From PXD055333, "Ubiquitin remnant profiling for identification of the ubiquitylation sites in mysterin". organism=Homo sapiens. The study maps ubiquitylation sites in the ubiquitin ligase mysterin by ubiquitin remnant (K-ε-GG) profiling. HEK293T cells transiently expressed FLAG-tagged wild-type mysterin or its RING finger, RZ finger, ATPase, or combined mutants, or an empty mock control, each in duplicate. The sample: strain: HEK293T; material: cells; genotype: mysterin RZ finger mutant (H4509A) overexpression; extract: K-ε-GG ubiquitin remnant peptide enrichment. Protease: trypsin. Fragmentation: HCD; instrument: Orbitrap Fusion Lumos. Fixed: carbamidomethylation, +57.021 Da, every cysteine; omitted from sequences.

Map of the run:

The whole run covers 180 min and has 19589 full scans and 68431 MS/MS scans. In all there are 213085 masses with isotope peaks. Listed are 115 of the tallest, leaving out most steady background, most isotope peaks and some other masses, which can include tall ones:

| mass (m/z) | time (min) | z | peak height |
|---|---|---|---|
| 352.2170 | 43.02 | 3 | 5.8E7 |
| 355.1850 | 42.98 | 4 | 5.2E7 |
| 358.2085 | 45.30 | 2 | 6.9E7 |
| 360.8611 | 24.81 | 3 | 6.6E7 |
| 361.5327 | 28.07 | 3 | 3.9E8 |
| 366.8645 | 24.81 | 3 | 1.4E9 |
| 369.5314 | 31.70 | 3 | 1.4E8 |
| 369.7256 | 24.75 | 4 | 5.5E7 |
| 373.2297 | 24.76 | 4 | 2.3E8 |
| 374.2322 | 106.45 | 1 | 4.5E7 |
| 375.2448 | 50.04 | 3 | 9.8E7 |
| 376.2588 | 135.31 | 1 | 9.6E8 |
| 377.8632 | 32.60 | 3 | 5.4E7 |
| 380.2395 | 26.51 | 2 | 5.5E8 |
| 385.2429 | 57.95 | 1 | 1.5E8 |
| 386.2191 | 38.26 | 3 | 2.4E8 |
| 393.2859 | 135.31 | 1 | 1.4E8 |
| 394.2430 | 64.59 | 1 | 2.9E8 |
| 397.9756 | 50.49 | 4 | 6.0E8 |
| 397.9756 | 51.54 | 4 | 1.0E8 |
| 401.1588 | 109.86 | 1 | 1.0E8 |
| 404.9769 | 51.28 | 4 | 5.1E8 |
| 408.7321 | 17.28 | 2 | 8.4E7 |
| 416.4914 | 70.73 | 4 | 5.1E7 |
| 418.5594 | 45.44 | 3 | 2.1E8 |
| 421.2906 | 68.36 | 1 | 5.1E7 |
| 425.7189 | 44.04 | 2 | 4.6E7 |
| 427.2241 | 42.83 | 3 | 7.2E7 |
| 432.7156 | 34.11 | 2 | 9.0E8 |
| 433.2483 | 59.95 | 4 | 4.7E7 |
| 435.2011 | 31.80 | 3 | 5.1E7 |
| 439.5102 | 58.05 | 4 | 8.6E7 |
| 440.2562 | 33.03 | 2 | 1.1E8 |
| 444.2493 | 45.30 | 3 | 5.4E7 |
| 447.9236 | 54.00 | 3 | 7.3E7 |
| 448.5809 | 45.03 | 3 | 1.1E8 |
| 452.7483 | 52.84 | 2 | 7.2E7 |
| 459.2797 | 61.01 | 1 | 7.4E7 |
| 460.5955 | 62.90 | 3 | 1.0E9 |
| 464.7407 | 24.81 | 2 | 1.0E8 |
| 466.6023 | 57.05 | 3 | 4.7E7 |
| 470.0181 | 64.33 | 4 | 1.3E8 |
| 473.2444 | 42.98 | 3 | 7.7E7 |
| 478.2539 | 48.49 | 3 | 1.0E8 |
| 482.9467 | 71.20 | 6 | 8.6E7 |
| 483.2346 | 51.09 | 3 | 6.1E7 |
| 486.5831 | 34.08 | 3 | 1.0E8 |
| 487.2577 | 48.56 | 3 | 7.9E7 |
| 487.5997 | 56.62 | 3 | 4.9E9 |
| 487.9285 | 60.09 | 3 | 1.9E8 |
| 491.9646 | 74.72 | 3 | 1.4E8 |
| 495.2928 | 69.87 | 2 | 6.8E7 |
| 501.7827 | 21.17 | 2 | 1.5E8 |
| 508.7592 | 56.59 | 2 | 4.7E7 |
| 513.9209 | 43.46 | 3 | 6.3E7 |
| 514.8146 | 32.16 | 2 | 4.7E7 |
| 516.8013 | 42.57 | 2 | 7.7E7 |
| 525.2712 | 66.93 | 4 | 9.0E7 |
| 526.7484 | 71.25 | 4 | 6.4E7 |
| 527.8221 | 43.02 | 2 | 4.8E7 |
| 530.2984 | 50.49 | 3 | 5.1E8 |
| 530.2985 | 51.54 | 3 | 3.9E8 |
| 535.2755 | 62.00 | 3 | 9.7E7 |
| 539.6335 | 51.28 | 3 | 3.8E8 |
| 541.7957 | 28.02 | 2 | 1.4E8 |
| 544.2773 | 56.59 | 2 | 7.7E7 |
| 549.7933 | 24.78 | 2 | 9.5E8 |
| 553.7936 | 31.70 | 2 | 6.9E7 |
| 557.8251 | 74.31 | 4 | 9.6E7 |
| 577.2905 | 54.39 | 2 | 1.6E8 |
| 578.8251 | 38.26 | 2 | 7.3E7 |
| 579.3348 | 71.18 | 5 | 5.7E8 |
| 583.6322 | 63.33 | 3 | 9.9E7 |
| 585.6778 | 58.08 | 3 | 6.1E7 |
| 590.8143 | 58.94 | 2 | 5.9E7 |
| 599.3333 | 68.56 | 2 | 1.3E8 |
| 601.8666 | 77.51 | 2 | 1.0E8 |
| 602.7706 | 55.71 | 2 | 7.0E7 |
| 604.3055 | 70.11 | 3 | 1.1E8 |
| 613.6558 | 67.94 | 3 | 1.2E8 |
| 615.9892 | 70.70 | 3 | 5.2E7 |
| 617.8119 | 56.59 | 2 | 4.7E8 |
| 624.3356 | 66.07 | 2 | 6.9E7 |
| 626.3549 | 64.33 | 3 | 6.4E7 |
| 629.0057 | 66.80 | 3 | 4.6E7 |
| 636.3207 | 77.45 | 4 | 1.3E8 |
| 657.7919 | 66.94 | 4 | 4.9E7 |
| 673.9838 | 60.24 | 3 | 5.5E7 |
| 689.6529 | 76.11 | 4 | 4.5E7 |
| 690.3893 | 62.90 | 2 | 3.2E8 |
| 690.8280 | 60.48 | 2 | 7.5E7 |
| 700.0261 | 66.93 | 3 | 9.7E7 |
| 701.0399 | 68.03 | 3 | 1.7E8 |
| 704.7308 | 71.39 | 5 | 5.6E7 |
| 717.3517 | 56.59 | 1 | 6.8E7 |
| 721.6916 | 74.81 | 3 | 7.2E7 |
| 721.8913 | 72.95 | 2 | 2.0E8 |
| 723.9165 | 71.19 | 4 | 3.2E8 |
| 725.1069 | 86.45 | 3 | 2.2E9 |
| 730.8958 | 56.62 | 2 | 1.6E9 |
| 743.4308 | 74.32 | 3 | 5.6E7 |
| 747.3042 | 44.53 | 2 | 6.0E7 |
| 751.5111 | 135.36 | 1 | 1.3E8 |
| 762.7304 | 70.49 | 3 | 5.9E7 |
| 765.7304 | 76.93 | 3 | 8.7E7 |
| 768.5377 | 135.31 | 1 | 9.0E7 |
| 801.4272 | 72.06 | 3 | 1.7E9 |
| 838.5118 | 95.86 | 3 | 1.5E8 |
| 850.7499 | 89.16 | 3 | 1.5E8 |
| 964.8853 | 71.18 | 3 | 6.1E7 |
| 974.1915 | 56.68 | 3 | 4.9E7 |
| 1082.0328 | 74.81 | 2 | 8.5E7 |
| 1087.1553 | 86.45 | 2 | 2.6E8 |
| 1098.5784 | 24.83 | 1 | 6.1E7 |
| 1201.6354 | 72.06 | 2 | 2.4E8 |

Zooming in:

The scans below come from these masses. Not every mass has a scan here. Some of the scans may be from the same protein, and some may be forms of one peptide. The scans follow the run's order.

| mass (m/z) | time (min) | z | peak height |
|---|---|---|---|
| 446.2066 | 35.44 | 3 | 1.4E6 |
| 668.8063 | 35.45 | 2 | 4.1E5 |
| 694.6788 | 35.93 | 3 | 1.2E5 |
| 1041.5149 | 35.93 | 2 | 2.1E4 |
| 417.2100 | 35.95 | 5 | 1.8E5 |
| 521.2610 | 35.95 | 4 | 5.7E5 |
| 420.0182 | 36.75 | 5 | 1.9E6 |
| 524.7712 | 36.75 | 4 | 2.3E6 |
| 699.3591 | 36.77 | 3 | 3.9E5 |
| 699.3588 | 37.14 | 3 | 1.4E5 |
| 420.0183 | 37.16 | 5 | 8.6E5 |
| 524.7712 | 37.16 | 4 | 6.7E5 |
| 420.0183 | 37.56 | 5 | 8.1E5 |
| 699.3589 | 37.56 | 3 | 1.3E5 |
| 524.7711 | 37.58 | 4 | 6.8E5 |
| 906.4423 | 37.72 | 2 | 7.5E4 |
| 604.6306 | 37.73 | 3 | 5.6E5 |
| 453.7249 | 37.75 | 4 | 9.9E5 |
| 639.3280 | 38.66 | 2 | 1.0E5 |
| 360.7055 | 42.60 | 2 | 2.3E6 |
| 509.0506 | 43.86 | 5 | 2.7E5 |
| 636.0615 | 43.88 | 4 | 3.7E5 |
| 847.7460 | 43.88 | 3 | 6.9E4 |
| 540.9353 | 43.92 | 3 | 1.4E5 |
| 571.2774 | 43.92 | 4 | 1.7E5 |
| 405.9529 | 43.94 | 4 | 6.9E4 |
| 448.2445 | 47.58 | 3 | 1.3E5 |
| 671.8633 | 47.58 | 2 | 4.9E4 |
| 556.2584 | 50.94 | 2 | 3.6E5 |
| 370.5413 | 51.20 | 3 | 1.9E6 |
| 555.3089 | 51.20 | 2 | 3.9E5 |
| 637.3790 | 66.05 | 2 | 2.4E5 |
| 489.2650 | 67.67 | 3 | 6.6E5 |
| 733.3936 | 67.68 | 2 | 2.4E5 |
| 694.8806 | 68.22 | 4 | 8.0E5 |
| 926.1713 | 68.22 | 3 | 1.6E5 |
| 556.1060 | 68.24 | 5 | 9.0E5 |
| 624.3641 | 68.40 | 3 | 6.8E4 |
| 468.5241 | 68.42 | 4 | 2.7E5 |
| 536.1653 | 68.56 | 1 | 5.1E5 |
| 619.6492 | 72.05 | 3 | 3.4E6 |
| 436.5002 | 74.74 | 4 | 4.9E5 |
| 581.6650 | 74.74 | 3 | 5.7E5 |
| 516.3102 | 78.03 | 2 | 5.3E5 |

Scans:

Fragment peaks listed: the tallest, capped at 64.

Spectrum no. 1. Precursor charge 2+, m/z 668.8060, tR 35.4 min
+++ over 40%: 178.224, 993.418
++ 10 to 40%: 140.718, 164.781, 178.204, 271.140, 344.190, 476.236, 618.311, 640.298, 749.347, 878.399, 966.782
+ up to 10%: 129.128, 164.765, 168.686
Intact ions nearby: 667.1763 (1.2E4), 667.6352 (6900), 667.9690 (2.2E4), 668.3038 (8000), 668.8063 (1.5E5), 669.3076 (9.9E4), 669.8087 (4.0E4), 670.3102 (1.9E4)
Sequences that fit:
#1 TK[+114.0429]DEMAAAEEK 99%
Fragment ions: 476.236 (y4) | 618.311 (y6 +AA) | 749.347 (y7 +M) | 878.399 (y8 +E) | 993.418 (y9 +D) | 344.190 (b2 +TK[+114.0429])

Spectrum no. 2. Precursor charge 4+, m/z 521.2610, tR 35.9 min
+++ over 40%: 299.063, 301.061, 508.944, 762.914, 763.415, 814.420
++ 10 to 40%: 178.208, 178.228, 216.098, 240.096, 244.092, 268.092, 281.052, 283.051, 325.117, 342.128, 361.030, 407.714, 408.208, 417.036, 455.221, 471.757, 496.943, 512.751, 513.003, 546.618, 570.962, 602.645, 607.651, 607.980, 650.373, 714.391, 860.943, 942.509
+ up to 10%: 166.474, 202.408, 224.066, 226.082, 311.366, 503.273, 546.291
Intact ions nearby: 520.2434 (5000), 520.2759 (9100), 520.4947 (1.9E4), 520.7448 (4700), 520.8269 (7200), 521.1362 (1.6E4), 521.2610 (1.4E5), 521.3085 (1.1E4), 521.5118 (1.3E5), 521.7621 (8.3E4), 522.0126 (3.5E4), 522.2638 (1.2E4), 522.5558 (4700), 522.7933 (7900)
Sequences that fit:
#1 NEQGEPEDLKKPEGK[+114.0429]NR 90%
Fragment ions: 814.420 (y6) | 407.714 (y6^2) | 942.509 (y7 +K) | 471.757 (y7^2) | 714.391 (y11^2) | 762.914 (y12^2 +P) | 508.944 (y12^3) | 570.962 (y14^3 +GE) | 244.092 (b2 +NE) | 226.082 (b2-H2O) | 216.098 (a2) | 342.128 (PED internal) | 763.415 (y12^2 iso1)

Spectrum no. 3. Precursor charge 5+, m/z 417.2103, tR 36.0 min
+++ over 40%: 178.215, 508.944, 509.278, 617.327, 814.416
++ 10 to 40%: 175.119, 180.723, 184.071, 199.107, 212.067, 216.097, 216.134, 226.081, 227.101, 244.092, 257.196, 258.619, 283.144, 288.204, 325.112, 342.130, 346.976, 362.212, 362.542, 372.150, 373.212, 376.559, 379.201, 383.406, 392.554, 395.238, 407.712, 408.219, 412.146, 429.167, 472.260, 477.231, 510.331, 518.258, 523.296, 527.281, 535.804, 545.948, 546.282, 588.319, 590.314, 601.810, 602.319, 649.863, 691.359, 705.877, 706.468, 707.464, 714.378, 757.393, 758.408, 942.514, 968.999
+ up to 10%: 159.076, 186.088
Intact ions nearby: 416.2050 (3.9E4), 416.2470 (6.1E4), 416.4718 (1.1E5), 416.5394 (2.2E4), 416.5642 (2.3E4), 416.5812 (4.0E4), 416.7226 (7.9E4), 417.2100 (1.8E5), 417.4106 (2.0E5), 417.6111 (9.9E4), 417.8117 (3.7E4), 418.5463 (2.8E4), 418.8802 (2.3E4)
Same neutral mass as scan 2, at another charge and at about the same time. The peaks in common include scan 2's b2, y6, y6^2, y7, y11^2 and y12^3.
Sequences that fit:
#1 NEQGEPEDLKKPEGK[+114.0429]NR 99%
Fragment ions: 175.119 (y1 +R) | 588.319 (y4 +GK[+114.0429]N) | 814.416 (y6 +PE) | 407.712 (y6^2) | 942.514 (y7 +K) | 535.804 (y8^2 +K) | 395.238 (y9^3 +L) | 649.863 (y10^2 +D) | 714.378 (y11^2 +E) | 508.944 (y12^3 +P) | 244.092 (b2 +NE) | 372.150 (b3 +Q) | 429.167 (b4 +G) | 705.877 (y11-NH3^2) | 226.081 (b2-H2O) | 412.146 (b4-NH3) | 216.097 (a2) | 342.130 (PED internal) | 509.278 (y12^3 iso1)

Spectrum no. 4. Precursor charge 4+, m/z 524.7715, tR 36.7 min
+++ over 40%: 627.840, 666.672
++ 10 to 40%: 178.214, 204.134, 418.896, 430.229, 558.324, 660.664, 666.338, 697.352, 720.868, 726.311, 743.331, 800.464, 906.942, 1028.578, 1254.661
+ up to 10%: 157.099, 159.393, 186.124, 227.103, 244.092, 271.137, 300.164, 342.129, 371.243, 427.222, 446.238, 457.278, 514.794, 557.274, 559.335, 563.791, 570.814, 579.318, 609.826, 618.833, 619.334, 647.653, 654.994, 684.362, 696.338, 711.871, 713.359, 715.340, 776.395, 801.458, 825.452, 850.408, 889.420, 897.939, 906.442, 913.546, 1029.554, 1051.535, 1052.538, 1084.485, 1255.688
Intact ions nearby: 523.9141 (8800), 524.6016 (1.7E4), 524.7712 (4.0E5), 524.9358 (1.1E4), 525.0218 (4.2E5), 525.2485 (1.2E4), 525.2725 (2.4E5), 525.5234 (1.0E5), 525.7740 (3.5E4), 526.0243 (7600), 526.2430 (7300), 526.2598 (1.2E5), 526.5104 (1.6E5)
Sequences that fit:
#1 VGKNEQGEPEDLK[+114.0429]KPEGK 98%
Fragment ions: 204.134 (y2 +GK) | 430.229 (y4 +PE) | 558.324 (y5 +K) | 800.464 (y6 +K[+114.0429]) | 913.546 (y7 +L) | 457.278 (y7^2) | 1028.578 (y8 +D) | 514.794 (y8^2) | 579.318 (y9^2 +E) | 1254.661 (y10 +P) | 627.840 (y10^2) | 418.896 (y10^3) | 720.868 (y12^2 +GE) | 906.442 (y15^2 +NEQ) | 666.338 (y17^3 +GK) | 157.099 (b2 +VG) | 713.359 (b7) | 186.124 (y2-H2O) | 618.833 (y10-H2O^2) | 619.334 (y10-NH3^2) | 711.871 (y12-H2O^2) | 776.395 (y13-NH3^2) | 897.939 (y15-NH3^2) | 696.338 (b7-NH3) | 227.103 (EP internal) | 244.092 (NE internal) | 342.129 (PED internal) | 371.243 (K[+114.0429]K internal) | 697.352 (PEDLK[+114.0429] internal) | 825.452 (PEDLK[+114.0429]K internal) | 666.672 (y17^3 iso1) | 906.942 (y15^2 iso1)

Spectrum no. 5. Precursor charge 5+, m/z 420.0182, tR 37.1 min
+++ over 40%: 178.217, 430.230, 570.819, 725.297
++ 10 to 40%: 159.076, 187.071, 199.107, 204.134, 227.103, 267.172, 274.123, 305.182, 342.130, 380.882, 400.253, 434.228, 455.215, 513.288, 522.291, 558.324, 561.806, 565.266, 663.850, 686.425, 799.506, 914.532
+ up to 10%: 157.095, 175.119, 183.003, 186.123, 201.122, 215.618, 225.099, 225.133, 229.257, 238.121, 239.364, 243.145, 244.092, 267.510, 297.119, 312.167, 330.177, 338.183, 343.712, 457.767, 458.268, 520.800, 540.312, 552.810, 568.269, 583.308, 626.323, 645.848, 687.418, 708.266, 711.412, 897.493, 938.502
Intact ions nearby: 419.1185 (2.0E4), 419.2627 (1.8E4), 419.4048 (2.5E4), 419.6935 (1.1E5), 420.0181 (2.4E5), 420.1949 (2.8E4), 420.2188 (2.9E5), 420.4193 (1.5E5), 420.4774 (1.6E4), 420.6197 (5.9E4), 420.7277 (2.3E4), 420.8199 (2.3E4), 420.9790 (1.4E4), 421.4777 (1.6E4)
Same neutral mass as scan 4, at another charge and at about the same time. A modification may sit on another residue here, which would move the fragments between the two sites. The peaks in common include scan 4's b2, y2, y4 and y5.
Sequences that fit:
#1 VGK[+114.0429]NEQGEPEDLKKPEGK 99%
Fragment ions: 204.134 (y2 +GK) | 430.230 (y4 +PE) | 215.618 (y4^2) | 558.324 (y5 +K) | 686.425 (y6 +K) | 343.712 (y6^2) | 799.506 (y7 +L) | 400.253 (y7^2) | 267.172 (y7^3) | 914.532 (y8 +D) | 457.767 (y8^2) | 522.291 (y9^2 +E) | 570.819 (y10^2 +P) | 380.882 (y10^3) | 663.850 (y12^2 +GE) | 157.095 (b2 +VG) | 186.123 (y2-H2O) | 540.312 (y5-H2O) | 897.493 (y8-NH3) | 513.288 (y9-H2O^2) | 561.806 (y10-H2O^2) | 626.323 (y11-H2O^2) | 159.076 (GE-CO internal) | 187.071 (GE internal) | 199.107 (EP-CO internal) | 227.103 (EP internal) | 244.092 (NE internal) | 342.130 (PED internal) | 455.215 (PEDL internal) | 583.308 (PEDLK internal)

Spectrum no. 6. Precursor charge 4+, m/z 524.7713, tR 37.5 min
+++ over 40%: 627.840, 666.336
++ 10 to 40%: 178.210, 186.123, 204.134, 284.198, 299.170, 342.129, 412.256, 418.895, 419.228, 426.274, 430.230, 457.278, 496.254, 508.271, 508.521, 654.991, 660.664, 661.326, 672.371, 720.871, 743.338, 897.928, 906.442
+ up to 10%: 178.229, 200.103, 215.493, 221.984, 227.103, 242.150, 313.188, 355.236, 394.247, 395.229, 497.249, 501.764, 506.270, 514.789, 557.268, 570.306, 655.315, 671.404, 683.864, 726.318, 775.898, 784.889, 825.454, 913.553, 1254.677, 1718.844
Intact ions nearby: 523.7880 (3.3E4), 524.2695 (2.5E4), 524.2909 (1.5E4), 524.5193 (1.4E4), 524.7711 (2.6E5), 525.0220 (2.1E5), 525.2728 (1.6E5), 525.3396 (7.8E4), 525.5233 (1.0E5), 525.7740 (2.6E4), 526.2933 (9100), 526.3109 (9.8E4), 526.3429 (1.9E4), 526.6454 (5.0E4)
Same precursor as scan 4. A modification may sit on another residue here, which would move the fragments between the two sites. Recurring here: that scan's y7^2, y8^2, y10, y10^2, y10^3, y12^2, y15^2 and y17^3.
Sequences that fit:
#1 VGKNEQGEPEDLKK[+114.0429]PEGK 90%
#2 VGKNEQGEPEDLK[+114.0429]KPEGK 5%
The peaks do not settle the modification site.
Fragment ions for the first candidate: 204.134 (y2 +GK) | 430.230 (y4 +PE) | 672.371 (y5 +K[+114.0429]) | 913.553 (y7 +LK) | 457.278 (y7^2) | 514.789 (y8^2 +D) | 1254.677 (y10 +PE) | 627.840 (y10^2) | 418.895 (y10^3) | 720.871 (y12^2 +GE) | 906.442 (y15^2 +NEQ) | 666.336 (y17^3 +GK) | 186.123 (y2-H2O) | 570.306 (y9-H2O^2) | 775.898 (y13-H2O^2) | 897.928 (y15-NH3^2) | 227.103 (EP internal) | 342.129 (PED internal) | 419.228 (y10^3 iso1)

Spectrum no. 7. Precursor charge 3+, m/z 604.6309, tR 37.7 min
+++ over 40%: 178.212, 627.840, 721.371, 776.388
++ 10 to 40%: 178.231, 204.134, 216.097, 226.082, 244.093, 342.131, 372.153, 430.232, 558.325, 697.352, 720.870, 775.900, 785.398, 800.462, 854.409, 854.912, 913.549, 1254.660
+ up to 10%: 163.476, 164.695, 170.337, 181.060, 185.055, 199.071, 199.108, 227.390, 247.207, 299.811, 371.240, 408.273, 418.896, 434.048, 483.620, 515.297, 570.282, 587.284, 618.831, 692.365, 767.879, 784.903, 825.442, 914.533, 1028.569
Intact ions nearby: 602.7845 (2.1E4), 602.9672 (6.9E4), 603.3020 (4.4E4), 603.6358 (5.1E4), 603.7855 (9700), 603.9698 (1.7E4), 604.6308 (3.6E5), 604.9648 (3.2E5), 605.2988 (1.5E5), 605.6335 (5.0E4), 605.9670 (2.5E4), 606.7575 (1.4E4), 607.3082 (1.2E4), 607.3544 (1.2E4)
Against scan 5, this peptide measures about 284.18 Da lighter. Recurring here: scan 5's y2, y4 and y5.
Sequences that fit:
#1 NEQGEPEDLK[+114.0429]KPEGK 98%
Fragment ions: 204.134 (y2 +GK) | 430.232 (y4 +PE) | 558.325 (y5 +K) | 800.462 (y6 +K[+114.0429]) | 913.549 (y7 +L) | 1028.569 (y8 +D) | 1254.660 (y10 +PE) | 627.840 (y10^2) | 692.365 (y11^2 +E) | 720.870 (y12^2 +G) | 784.903 (y13^2 +Q) | 244.093 (b2 +NE) | 372.153 (b3 +Q) | 618.831 (y10-H2O^2) | 775.900 (y13-H2O^2) | 776.388 (y13-NH3^2) | 226.082 (b2-H2O) | 216.097 (a2) | 342.131 (PED internal) | 371.240 (K[+114.0429]K internal) | 697.352 (PEDLK[+114.0429] internal) | 825.442 (PEDLK[+114.0429]K internal) | 721.371 (y12^2 iso1) | 785.398 (y13^2 iso1)

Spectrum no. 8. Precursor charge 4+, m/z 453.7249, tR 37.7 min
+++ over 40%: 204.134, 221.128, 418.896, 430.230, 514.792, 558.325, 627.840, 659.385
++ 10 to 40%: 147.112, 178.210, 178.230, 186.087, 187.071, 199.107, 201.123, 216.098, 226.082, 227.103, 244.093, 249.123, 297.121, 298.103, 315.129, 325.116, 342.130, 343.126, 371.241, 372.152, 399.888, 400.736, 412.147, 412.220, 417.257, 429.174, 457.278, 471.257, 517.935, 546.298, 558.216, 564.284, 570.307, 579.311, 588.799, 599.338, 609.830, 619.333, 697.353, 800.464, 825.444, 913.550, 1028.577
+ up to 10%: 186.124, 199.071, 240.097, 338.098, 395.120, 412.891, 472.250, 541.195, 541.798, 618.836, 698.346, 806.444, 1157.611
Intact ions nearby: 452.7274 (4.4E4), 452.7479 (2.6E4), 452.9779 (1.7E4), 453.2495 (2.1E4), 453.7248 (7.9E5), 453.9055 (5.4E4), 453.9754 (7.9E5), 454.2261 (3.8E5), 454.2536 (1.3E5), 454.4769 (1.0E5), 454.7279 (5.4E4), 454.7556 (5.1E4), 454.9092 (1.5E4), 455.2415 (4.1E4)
The same neutral mass as scan 7, at another charge and at about the same time. Recurring here: scan 7's b3, y2, y4, y5, y6, y7, y8 and y10^2.
Sequences that fit:
#1 NEQGEPEDLK[+114.0429]KPEGK 98%
Fragment ions: 147.112 (y1 +K) | 204.134 (y2 +G) | 430.230 (y4 +PE) | 558.325 (y5 +K) | 800.464 (y6 +K[+114.0429]) | 400.736 (y6^2) | 913.550 (y7 +L) | 457.278 (y7^2) | 1028.577 (y8 +D) | 514.792 (y8^2) | 1157.611 (y9 +E) | 579.311 (y9^2) | 627.840 (y10^2 +P) | 418.896 (y10^3) | 244.093 (b2 +NE) | 372.152 (b3 +Q) | 429.174 (b4 +G) | 558.216 (b5 +E) | 186.124 (y2-H2O) | 412.220 (y4-H2O) | 570.307 (y9-H2O^2) | 618.836 (y10-H2O^2) | 226.082 (b2-H2O) | 412.147 (b4-NH3) | 541.195 (b5-NH3) | 216.098 (a2) | 186.087 (QG internal) | 187.071 (GE internal) | 199.107 (EP-CO internal) | 227.103 (EP internal) | 297.121 (EQG-H2O internal) | 315.129 (EQG internal) | 342.130 (PED internal) | 371.241 (K[+114.0429]K internal) | 471.257 (DLK[+114.0429] internal) | 697.353 (PEDLK[+114.0429] internal) | 825.444 (PEDLK[+114.0429]K internal) | 619.333 (y10-H2O^2 iso1)

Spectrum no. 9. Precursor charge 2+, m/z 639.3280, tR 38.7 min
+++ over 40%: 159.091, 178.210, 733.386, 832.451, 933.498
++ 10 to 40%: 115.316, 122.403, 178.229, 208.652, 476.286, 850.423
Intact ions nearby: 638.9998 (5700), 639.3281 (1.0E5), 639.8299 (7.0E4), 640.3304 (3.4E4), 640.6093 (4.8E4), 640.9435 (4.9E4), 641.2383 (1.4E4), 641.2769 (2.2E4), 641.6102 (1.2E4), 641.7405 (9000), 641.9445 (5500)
Sequences that fit:
#1 ASWTVQESK[+114.0429]K 75%
#2 ASWTVQESKK[+114.0429] 15%
The peaks do not settle the modification site.
Fragment ions for the first candidate: 476.286 (y3 +SK[+114.0429]K) | 733.386 (y5 +QE) | 832.451 (y6 +V) | 933.498 (y7 +T) | 159.091 (imm W)

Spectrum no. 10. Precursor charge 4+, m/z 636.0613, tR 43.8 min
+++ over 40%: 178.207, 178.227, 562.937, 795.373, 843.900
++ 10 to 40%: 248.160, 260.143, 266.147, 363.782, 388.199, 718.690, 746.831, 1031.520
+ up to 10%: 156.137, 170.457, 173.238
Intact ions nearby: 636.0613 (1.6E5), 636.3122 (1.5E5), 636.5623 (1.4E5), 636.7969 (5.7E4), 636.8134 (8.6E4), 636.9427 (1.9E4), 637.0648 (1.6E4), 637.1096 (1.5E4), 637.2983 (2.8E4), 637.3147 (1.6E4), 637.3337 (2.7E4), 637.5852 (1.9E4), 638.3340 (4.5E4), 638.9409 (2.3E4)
Sequences that fit:
#1 MKQPPATTPPFK[+114.0429]THCQEAETK 90%
Fragment ions: 248.160 (y2 +TK) | 795.373 (y12^2) | 843.900 (y13^2 +P) | 562.937 (y13^3) | 718.690 (y18^3) | 260.143 (b2 +MK) | 388.199 (b3 +Q)

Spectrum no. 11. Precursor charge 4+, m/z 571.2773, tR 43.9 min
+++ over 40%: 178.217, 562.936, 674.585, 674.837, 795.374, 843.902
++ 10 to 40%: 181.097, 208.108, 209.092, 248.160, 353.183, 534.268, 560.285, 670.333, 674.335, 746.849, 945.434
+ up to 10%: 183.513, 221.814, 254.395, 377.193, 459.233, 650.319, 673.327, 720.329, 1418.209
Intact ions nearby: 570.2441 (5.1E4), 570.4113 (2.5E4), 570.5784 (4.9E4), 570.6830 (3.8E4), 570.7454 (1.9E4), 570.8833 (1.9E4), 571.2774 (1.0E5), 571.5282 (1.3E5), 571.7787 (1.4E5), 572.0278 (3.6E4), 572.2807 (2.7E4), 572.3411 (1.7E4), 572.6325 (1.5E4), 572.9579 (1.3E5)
Against scan 10, this peptide measures about 259.14 Da lighter. The peaks in common include that scan's y2, y12^2, y13^2 and y13^3.
Sequences that fit:
#1 QPPATTPPFK[+114.0429]THCQEAETK 60%
Fragment ions: 248.160 (y2 +TK) | 746.849 (y11^2) | 795.374 (y12^2 +P) | 843.902 (y13^2 +P) | 562.936 (y13^3) | 208.108 (b2-H2O) | 209.092 (b2-NH3)

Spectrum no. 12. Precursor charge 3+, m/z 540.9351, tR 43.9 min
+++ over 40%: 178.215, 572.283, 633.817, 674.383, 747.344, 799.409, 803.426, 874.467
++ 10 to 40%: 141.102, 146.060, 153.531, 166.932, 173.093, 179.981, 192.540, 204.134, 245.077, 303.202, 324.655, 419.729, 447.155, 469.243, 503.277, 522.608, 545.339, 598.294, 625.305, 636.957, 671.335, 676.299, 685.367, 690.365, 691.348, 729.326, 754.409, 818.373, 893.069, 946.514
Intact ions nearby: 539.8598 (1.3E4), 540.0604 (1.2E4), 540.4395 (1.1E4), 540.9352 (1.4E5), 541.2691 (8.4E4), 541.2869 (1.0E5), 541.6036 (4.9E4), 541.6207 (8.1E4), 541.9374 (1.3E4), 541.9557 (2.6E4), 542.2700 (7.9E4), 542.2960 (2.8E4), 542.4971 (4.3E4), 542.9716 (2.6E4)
Sequences that fit:
#1 TKDEMAAAEEK[+114.0429]VGK 98%
Fragment ions: 204.134 (y2 +GK) | 303.202 (y3 +V) | 545.339 (y4 +K[+114.0429]) | 674.383 (y5 +E) | 803.426 (y6 +E) | 874.467 (y7 +A) | 173.093 (b3^2 +TKD) | 676.299 (b6 +EMA) | 747.344 (b7 +A) | 818.373 (b8 +A) | 729.326 (b7-H2O) | 447.155 (DEMA internal)

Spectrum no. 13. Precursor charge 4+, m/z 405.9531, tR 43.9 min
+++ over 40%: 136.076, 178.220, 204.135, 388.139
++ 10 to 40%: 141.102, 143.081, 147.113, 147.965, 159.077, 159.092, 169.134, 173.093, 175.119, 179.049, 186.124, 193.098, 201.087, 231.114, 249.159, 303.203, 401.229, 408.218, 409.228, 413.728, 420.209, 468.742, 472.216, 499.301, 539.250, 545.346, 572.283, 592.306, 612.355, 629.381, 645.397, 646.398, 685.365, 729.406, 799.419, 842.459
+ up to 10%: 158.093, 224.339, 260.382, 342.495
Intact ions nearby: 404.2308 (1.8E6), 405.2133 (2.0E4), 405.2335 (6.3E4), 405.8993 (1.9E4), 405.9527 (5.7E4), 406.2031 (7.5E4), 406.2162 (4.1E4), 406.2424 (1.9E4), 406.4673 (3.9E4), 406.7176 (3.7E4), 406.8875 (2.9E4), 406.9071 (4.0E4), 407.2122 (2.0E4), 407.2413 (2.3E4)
The same neutral mass as scan 12, in a different charge state and at about the same time. The peaks in common include that scan's b3^2, y2, y3 and y4.
Sequences that fit:
#1 TKDEMAAAEEK[+114.0429]VGK 90%
Fragment ions: 147.113 (y1 +K) | 204.135 (y2 +G) | 303.203 (y3 +V) | 545.346 (y4 +K[+114.0429]) | 173.093 (b3^2 +TKD) | 186.124 (y2-H2O)

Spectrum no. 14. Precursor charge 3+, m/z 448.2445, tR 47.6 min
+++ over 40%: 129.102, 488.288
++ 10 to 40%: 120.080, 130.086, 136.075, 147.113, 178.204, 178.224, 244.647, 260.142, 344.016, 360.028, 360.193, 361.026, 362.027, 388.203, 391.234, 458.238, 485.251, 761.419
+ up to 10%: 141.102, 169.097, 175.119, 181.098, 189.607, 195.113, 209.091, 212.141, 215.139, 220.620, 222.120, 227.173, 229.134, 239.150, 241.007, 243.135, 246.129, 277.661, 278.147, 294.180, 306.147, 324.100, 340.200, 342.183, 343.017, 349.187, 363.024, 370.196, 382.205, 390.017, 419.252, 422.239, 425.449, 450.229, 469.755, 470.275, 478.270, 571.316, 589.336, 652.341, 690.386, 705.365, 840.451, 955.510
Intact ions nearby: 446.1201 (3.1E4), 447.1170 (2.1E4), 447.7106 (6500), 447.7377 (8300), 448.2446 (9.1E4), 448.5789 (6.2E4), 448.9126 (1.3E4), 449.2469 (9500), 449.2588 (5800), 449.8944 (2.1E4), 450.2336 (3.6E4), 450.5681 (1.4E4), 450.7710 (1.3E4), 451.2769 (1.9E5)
Against scan 10, this peptide measures about 1198.50 Da lighter. Recurring here: that scan's b2 and b3. Shifted by that mass, divided by the ion's charge: scan 10's y13^2 to 244.647 (y4^2 here).
Sequences that fit:
#1 MKQPPATTPPFK 99%
Fragment ions: 147.113 (y1 +K) | 294.180 (y2 +F) | 391.234 (y3 +P) | 488.288 (y4 +P) | 244.647 (y4^2) | 589.336 (y5 +T) | 690.386 (y6 +T) | 761.419 (y7 +A) | 955.510 (y9 +PP) | 478.270 (y9^2) | 260.142 (b2 +MK) | 388.203 (b3 +Q) | 485.251 (b4 +P) | 243.135 (b4^2) | 129.102 (y1-H2O) | 130.086 (y1-NH3) | 470.275 (y4-H2O) | 571.316 (y5-H2O) | 840.451 (y8-H2O) | 469.755 (y9-NH3^2) | 370.196 (b3-H2O) | 141.102 (PA-CO internal) | 169.097 (PA internal) | 195.113 (PP internal) | 342.183 (PPF internal) | 120.080 (imm F)

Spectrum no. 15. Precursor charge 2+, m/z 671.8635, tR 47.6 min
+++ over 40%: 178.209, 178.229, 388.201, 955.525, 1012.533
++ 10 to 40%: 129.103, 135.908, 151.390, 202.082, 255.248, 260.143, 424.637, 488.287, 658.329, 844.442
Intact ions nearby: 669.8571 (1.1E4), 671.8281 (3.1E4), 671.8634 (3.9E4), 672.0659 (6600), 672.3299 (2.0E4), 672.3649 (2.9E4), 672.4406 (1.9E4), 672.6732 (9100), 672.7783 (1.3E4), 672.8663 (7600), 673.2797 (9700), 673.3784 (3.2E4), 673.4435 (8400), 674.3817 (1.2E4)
Same neutral mass as scan 14, at another charge and at about the same time. Shared peaks include scan 14's b2, b3, y4 and y9.
Sequences that fit:
#1 MKQPPATTPPFK 90%
Fragment ions: 488.287 (y4) | 955.525 (y9) | 260.143 (b2 +MK) | 388.201 (b3 +Q) | 129.103 (y1-H2O)

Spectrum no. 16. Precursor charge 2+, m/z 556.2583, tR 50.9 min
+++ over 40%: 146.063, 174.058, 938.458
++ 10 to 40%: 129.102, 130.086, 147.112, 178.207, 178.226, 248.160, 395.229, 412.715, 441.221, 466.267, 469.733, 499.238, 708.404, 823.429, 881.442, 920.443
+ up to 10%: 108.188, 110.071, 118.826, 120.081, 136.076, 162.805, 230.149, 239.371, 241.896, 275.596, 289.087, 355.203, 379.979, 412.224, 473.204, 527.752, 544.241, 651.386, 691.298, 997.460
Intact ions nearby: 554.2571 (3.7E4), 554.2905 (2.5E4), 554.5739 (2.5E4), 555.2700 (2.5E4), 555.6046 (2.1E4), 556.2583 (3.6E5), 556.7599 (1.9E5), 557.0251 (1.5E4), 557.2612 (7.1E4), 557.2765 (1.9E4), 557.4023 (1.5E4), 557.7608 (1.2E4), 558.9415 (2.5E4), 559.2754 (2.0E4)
Sequences that fit:
#1 [+42.0106]-MDDK[+114.0429]AFTK 99%
Fragment ions: 147.112 (y1 +K) | 248.160 (y2 +T) | 395.229 (y3 +F) | 466.267 (y4 +A) | 708.404 (y5 +K[+114.0429]) | 823.429 (y6 +D) | 412.224 (y6^2) | 938.458 (y7 +D) | 469.733 (y7^2) | 174.058 (b1 +[+42.0106]-M) | 289.087 (b2 +D) | 129.102 (y1-H2O) | 130.086 (y1-NH3) | 230.149 (y2-H2O) | 920.443 (y7-H2O) | 146.063 (a1) | 120.081 (imm F)

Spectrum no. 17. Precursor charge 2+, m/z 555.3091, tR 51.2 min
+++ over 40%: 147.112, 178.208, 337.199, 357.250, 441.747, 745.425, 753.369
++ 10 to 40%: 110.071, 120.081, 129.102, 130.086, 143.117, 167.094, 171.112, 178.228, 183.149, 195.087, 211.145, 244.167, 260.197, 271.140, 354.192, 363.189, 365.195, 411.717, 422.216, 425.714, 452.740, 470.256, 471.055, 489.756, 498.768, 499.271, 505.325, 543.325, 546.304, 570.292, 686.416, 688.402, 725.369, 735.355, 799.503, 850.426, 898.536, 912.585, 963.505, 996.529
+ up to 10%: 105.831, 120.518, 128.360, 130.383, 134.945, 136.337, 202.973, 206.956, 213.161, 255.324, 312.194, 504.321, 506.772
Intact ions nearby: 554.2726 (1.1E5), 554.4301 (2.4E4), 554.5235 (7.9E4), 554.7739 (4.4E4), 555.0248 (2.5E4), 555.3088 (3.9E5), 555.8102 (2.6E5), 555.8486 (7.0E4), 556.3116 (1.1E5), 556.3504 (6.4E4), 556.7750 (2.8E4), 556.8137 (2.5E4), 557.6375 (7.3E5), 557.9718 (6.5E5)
Sequences that fit:
#1 LGGHGPSFPLK 99%
Fragment ions: 147.112 (y1 +K) | 260.197 (y2 +L) | 357.250 (y3 +P) | 504.321 (y4 +F) | 688.402 (y6 +PS) | 745.425 (y7 +G) | 441.747 (y8^2 +H) | 470.256 (y9^2 +G) | 996.529 (y10 +G) | 498.768 (y10^2) | 171.112 (b2 +LG) | 365.195 (b4 +GH) | 422.216 (b5 +G) | 753.369 (b8 +PSF) | 850.426 (b9 +P) | 425.714 (b9^2) | 963.505 (b10 +L) | 129.102 (y1-H2O) | 130.086 (y1-NH3) | 489.756 (y10-H2O^2) | 735.355 (b8-H2O) | 143.117 (a2) | 337.199 (a4) | 725.369 (a8) | 546.304 (parent-H2O^2) | 167.094 (GH-CO internal) | 183.149 (PL-CO internal) | 195.087 (GH internal) | 211.145 (PL internal) | 110.071 (imm H) | 120.081 (imm F) | 499.271 (y10^2 iso1)

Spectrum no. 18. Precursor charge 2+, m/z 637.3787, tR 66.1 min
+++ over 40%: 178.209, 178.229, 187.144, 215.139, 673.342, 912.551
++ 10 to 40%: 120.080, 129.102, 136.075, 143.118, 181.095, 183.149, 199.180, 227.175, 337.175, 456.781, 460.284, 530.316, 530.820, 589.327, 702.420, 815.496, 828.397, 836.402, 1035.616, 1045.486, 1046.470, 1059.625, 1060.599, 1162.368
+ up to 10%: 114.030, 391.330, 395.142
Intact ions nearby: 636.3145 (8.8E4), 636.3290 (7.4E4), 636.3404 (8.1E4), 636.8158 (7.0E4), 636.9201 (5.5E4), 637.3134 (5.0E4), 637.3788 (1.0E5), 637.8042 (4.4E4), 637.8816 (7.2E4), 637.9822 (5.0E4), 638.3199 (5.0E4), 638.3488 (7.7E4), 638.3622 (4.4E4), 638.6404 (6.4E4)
Sequences that fit:
#1 TLFPLIEAK[+114.0429]K 95%
Fragment ions: 460.284 (y3 +AK[+114.0429]K) | 589.327 (y4 +E) | 702.420 (y5 +I) | 815.496 (y6 +L) | 912.551 (y7 +P) | 456.781 (y7^2) | 1059.625 (y8 +F) | 530.316 (y8^2) | 215.139 (b2 +TL) | 129.102 (y1-H2O) | 187.144 (a2) | 199.180 (LI-CO internal) | 227.175 (LI internal) | 120.080 (imm F) | 530.820 (y8^2 iso1)

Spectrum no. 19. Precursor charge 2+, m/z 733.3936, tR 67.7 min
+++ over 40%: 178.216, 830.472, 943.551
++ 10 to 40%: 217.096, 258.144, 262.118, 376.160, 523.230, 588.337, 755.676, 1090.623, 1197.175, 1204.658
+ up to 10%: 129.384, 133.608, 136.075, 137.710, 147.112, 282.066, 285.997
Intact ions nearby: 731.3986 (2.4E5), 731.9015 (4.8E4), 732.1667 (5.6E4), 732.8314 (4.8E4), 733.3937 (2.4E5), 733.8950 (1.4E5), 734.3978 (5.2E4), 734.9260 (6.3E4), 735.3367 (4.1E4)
Sequences that fit:
#1 FNNFLK[+114.0429]ALQEK 99%
Fragment ions: 147.112 (y1 +K) | 588.337 (y5) | 830.472 (y6 +K[+114.0429]) | 943.551 (y7 +L) | 1090.623 (y8 +F) | 1204.658 (y9 +N) | 262.118 (b2 +FN) | 376.160 (b3 +N) | 523.230 (b4 +F) | 258.144 (y2-H2O)

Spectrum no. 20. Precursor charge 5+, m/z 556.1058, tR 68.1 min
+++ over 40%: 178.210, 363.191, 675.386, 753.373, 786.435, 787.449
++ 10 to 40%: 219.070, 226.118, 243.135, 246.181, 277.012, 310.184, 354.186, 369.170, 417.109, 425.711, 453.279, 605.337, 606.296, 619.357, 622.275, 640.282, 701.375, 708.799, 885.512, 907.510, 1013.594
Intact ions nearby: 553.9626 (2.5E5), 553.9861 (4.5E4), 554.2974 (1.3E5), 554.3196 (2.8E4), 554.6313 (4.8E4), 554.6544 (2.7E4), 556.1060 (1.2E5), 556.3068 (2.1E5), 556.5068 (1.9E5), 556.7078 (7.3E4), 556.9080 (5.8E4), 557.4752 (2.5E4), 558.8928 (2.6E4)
Sequences that fit:
#1 LGGHGPSFPLK[+114.0429]GITEQQKEGLEIVK 90%
Fragment ions: 246.181 (y2 +VK) | 787.449 (y7) | 701.375 (y12^2) | 786.435 (y14^2 +GI) | 907.510 (y15^2 +K[+114.0429]) | 605.337 (y15^3) | 675.386 (y17^3 +PL) | 606.296 (b7) | 753.373 (b8 +F) | 425.711 (b9^2 +P) | 243.135 (LE internal) | 453.279 (PLK[+114.0429] internal)

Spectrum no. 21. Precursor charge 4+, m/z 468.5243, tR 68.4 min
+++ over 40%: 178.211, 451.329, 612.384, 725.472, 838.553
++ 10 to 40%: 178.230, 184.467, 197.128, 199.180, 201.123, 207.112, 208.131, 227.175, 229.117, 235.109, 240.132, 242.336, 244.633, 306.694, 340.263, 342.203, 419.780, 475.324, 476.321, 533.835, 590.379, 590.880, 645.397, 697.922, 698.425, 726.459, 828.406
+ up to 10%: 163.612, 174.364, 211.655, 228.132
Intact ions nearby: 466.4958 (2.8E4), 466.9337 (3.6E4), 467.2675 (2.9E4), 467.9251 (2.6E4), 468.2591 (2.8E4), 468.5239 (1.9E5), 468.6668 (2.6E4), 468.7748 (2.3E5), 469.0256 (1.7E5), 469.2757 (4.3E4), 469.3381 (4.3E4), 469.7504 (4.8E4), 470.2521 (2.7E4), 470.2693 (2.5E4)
Sequences that fit:
#1 FSK[+114.0429]SQLDIIIHSLKK 99%
Fragment ions: 475.324 (y4) | 612.384 (y5 +H) | 306.694 (y5^2) | 725.472 (y6 +I) | 838.553 (y7 +I) | 419.780 (y7^2) | 476.321 (y8^2 +I) | 533.835 (y9^2 +D) | 590.379 (y10^2 +L) | 697.922 (y12^2 +SQ) | 235.109 (b2 +FS) | 645.397 (y11-H2O^2) | 207.112 (a2) | 342.203 (LDI internal) | 590.880 (y10^2 iso1) | 698.425 (y12^2 iso1)

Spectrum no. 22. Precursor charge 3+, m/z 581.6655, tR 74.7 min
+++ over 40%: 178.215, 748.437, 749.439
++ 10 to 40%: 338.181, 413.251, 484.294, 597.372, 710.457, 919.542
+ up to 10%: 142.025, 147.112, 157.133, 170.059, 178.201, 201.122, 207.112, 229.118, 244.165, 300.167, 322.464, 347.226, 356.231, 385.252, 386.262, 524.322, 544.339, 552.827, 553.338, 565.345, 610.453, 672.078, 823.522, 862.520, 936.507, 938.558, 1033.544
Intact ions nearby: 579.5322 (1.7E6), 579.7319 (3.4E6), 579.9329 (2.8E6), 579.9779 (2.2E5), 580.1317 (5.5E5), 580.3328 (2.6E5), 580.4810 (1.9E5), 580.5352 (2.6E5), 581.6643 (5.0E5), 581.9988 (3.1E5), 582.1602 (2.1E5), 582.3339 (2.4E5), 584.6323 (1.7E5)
Compared with scan 21, this peptide measures about 128.09 Da lighter. Shifted by that mass: that scan's y4 to 347.226 (y3 here), y5 to 484.294 (y4 here), y6 to 597.372 (y5 here), y7 to 710.457 (y6 here).
Sequences that fit:
#1 FSK[+114.0429]SQLDIIIHSLK 90%
Fragment ions: 147.112 (y1 +K) | 347.226 (y3 +SL) | 484.294 (y4 +H) | 597.372 (y5 +I) | 710.457 (y6 +I) | 938.558 (y8 +DI) | 1033.544 (b8) | 207.112 (a2)

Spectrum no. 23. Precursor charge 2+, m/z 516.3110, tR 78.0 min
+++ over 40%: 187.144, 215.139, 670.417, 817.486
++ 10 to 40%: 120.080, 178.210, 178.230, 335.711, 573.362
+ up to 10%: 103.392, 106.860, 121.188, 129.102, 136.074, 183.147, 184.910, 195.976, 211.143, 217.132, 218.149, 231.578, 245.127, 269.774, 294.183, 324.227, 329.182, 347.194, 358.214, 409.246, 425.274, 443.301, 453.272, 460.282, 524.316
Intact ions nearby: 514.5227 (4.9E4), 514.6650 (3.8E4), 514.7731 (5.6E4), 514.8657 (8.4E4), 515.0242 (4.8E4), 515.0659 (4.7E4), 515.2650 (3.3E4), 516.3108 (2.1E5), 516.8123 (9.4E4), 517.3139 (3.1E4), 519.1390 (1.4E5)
Compared with scan 18, the neutral mass is about 242.14 Da lighter. Recurring here: scan 18's b2. Moved by the same mass: that scan's y3 to 218.149 (y2 here), y4 to 347.194 (y3 here), y5 to 460.282 (y4 here), y6 to 573.362 (y5 here), y7 to 670.417 (y6 here).
Sequences that fit:
#1 TLFPLIEAK 99%
Fragment ions: 218.149 (y2 +AK) | 347.194 (y3 +E) | 460.282 (y4 +I) | 573.362 (y5 +L) | 670.417 (y6 +P) | 335.711 (y6^2) | 817.486 (y7 +F) | 409.246 (y7^2) | 215.139 (b2 +TL) | 129.102 (y1-H2O) | 329.182 (y3-H2O) | 187.144 (a2) | 211.143 (PL internal) | 217.132 (FP-CO internal) | 245.127 (FP internal) | 324.227 (PLI internal) | 358.214 (LFP internal) | 453.272 (PLIE internal) | 120.080 (imm F)

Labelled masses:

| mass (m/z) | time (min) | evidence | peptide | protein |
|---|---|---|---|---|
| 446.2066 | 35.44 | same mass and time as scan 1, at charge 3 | TK[+114.0429]DEMAAAEEK | RNF213 |
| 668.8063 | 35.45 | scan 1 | TK[+114.0429]DEMAAAEEK | RNF213 |
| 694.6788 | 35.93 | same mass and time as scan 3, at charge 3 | NEQGEPEDLKKPEGK[+114.0429]NR | RNF213 |
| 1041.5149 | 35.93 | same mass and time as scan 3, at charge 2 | NEQGEPEDLKKPEGK[+114.0429]NR | RNF213 |
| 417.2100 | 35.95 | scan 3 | NEQGEPEDLKKPEGK[+114.0429]NR | RNF213 |
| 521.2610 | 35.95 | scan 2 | NEQGEPEDLKKPEGK[+114.0429]NR | RNF213 |
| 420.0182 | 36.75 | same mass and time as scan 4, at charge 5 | VGKNEQGEPEDLK[+114.0429]KPEGK | RNF213 |
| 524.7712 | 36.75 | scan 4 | VGKNEQGEPEDLK[+114.0429]KPEGK | RNF213 |
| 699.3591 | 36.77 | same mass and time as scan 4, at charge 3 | VGKNEQGEPEDLK[+114.0429]KPEGK | RNF213 |
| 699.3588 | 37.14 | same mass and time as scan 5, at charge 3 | VGK[+114.0429]NEQGEPEDLKKPEGK | RNF213 |
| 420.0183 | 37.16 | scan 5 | VGK[+114.0429]NEQGEPEDLKKPEGK | RNF213 |
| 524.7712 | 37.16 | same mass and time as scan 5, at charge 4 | VGK[+114.0429]NEQGEPEDLKKPEGK | RNF213 |
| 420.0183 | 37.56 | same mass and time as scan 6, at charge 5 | VGKNEQGEPEDLKK[+114.0429]PEGK (site uncertain) | RNF213 |
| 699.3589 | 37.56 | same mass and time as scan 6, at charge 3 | VGKNEQGEPEDLKK[+114.0429]PEGK (site uncertain) | RNF213 |
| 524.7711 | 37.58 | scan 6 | VGKNEQGEPEDLKK[+114.0429]PEGK (site uncertain) | RNF213 |
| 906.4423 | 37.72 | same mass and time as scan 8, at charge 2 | NEQGEPEDLK[+114.0429]KPEGK | RNF213 |
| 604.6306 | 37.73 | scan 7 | NEQGEPEDLK[+114.0429]KPEGK | RNF213 |
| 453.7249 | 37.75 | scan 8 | NEQGEPEDLK[+114.0429]KPEGK | RNF213 |
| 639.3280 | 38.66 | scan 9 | ASWTVQESK[+114.0429]K (site uncertain) | RNF213 |
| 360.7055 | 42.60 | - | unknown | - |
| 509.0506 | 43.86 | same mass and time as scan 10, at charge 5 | MKQPPATTPPFK[+114.0429]THCQEAETK | RNF213 |
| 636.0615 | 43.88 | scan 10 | MKQPPATTPPFK[+114.0429]THCQEAETK | RNF213 |
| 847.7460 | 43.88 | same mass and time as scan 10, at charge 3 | MKQPPATTPPFK[+114.0429]THCQEAETK | RNF213 |
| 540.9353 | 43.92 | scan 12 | TKDEMAAAEEK[+114.0429]VGK | RNF213 |
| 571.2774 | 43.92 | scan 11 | QPPATTPPFK[+114.0429]THCQEAETK (uncertain) | RNF213, if the peptide is right |
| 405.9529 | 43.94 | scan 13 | TKDEMAAAEEK[+114.0429]VGK | RNF213 |
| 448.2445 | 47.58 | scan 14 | MKQPPATTPPFK | RNF213 |
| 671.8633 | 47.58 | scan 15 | MKQPPATTPPFK | RNF213 |
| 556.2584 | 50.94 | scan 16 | [+42.0106]-MDDK[+114.0429]AFTK | PPP2CB |
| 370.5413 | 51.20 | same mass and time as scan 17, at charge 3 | LGGHGPSFPLK | XRCC5 |
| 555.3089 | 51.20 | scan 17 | LGGHGPSFPLK | XRCC5 |
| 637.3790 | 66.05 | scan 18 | TLFPLIEAK[+114.0429]K | XRCC5 |
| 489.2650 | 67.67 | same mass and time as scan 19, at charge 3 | FNNFLK[+114.0429]ALQEK | XRCC5 |
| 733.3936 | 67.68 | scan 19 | FNNFLK[+114.0429]ALQEK | XRCC5 |
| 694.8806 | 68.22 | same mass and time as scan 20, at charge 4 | LGGHGPSFPLK[+114.0429]GITEQQKEGLEIVK | XRCC5 |
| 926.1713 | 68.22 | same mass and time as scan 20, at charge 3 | LGGHGPSFPLK[+114.0429]GITEQQKEGLEIVK | XRCC5 |
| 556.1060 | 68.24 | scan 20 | LGGHGPSFPLK[+114.0429]GITEQQKEGLEIVK | XRCC5 |
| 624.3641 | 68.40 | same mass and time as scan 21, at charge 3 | FSK[+114.0429]SQLDIIIHSLKK | XRCC5 |
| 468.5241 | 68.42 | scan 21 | FSK[+114.0429]SQLDIIIHSLKK | XRCC5 |
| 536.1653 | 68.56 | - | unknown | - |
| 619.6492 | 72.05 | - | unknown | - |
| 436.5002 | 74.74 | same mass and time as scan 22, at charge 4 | FSK[+114.0429]SQLDIIIHSLK | XRCC5 |
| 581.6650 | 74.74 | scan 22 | FSK[+114.0429]SQLDIIIHSLK | XRCC5 |
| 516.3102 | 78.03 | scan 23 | TLFPLIEAK | XRCC5 |

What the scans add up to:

- Scans 1, 2, 3, 4, 5, 6, 7, 8, 9, 10, 12, 13, 14 and 15: 8 peptides of E3 ubiquitin-protein ligase RNF213 (RNF213, Q63HN8). These scans cover residues 81-90 and 296-347 of its 5207 residues. Scan 11 may belong here too.
- Scans 17, 18, 19, 20, 21, 22 and 23: 7 peptides of X-ray repair cross-complementing protein 5 (XRCC5, P13010). These scans cover residues 142-156, 185-209, 535-544 and 655-665 of its 732 residues.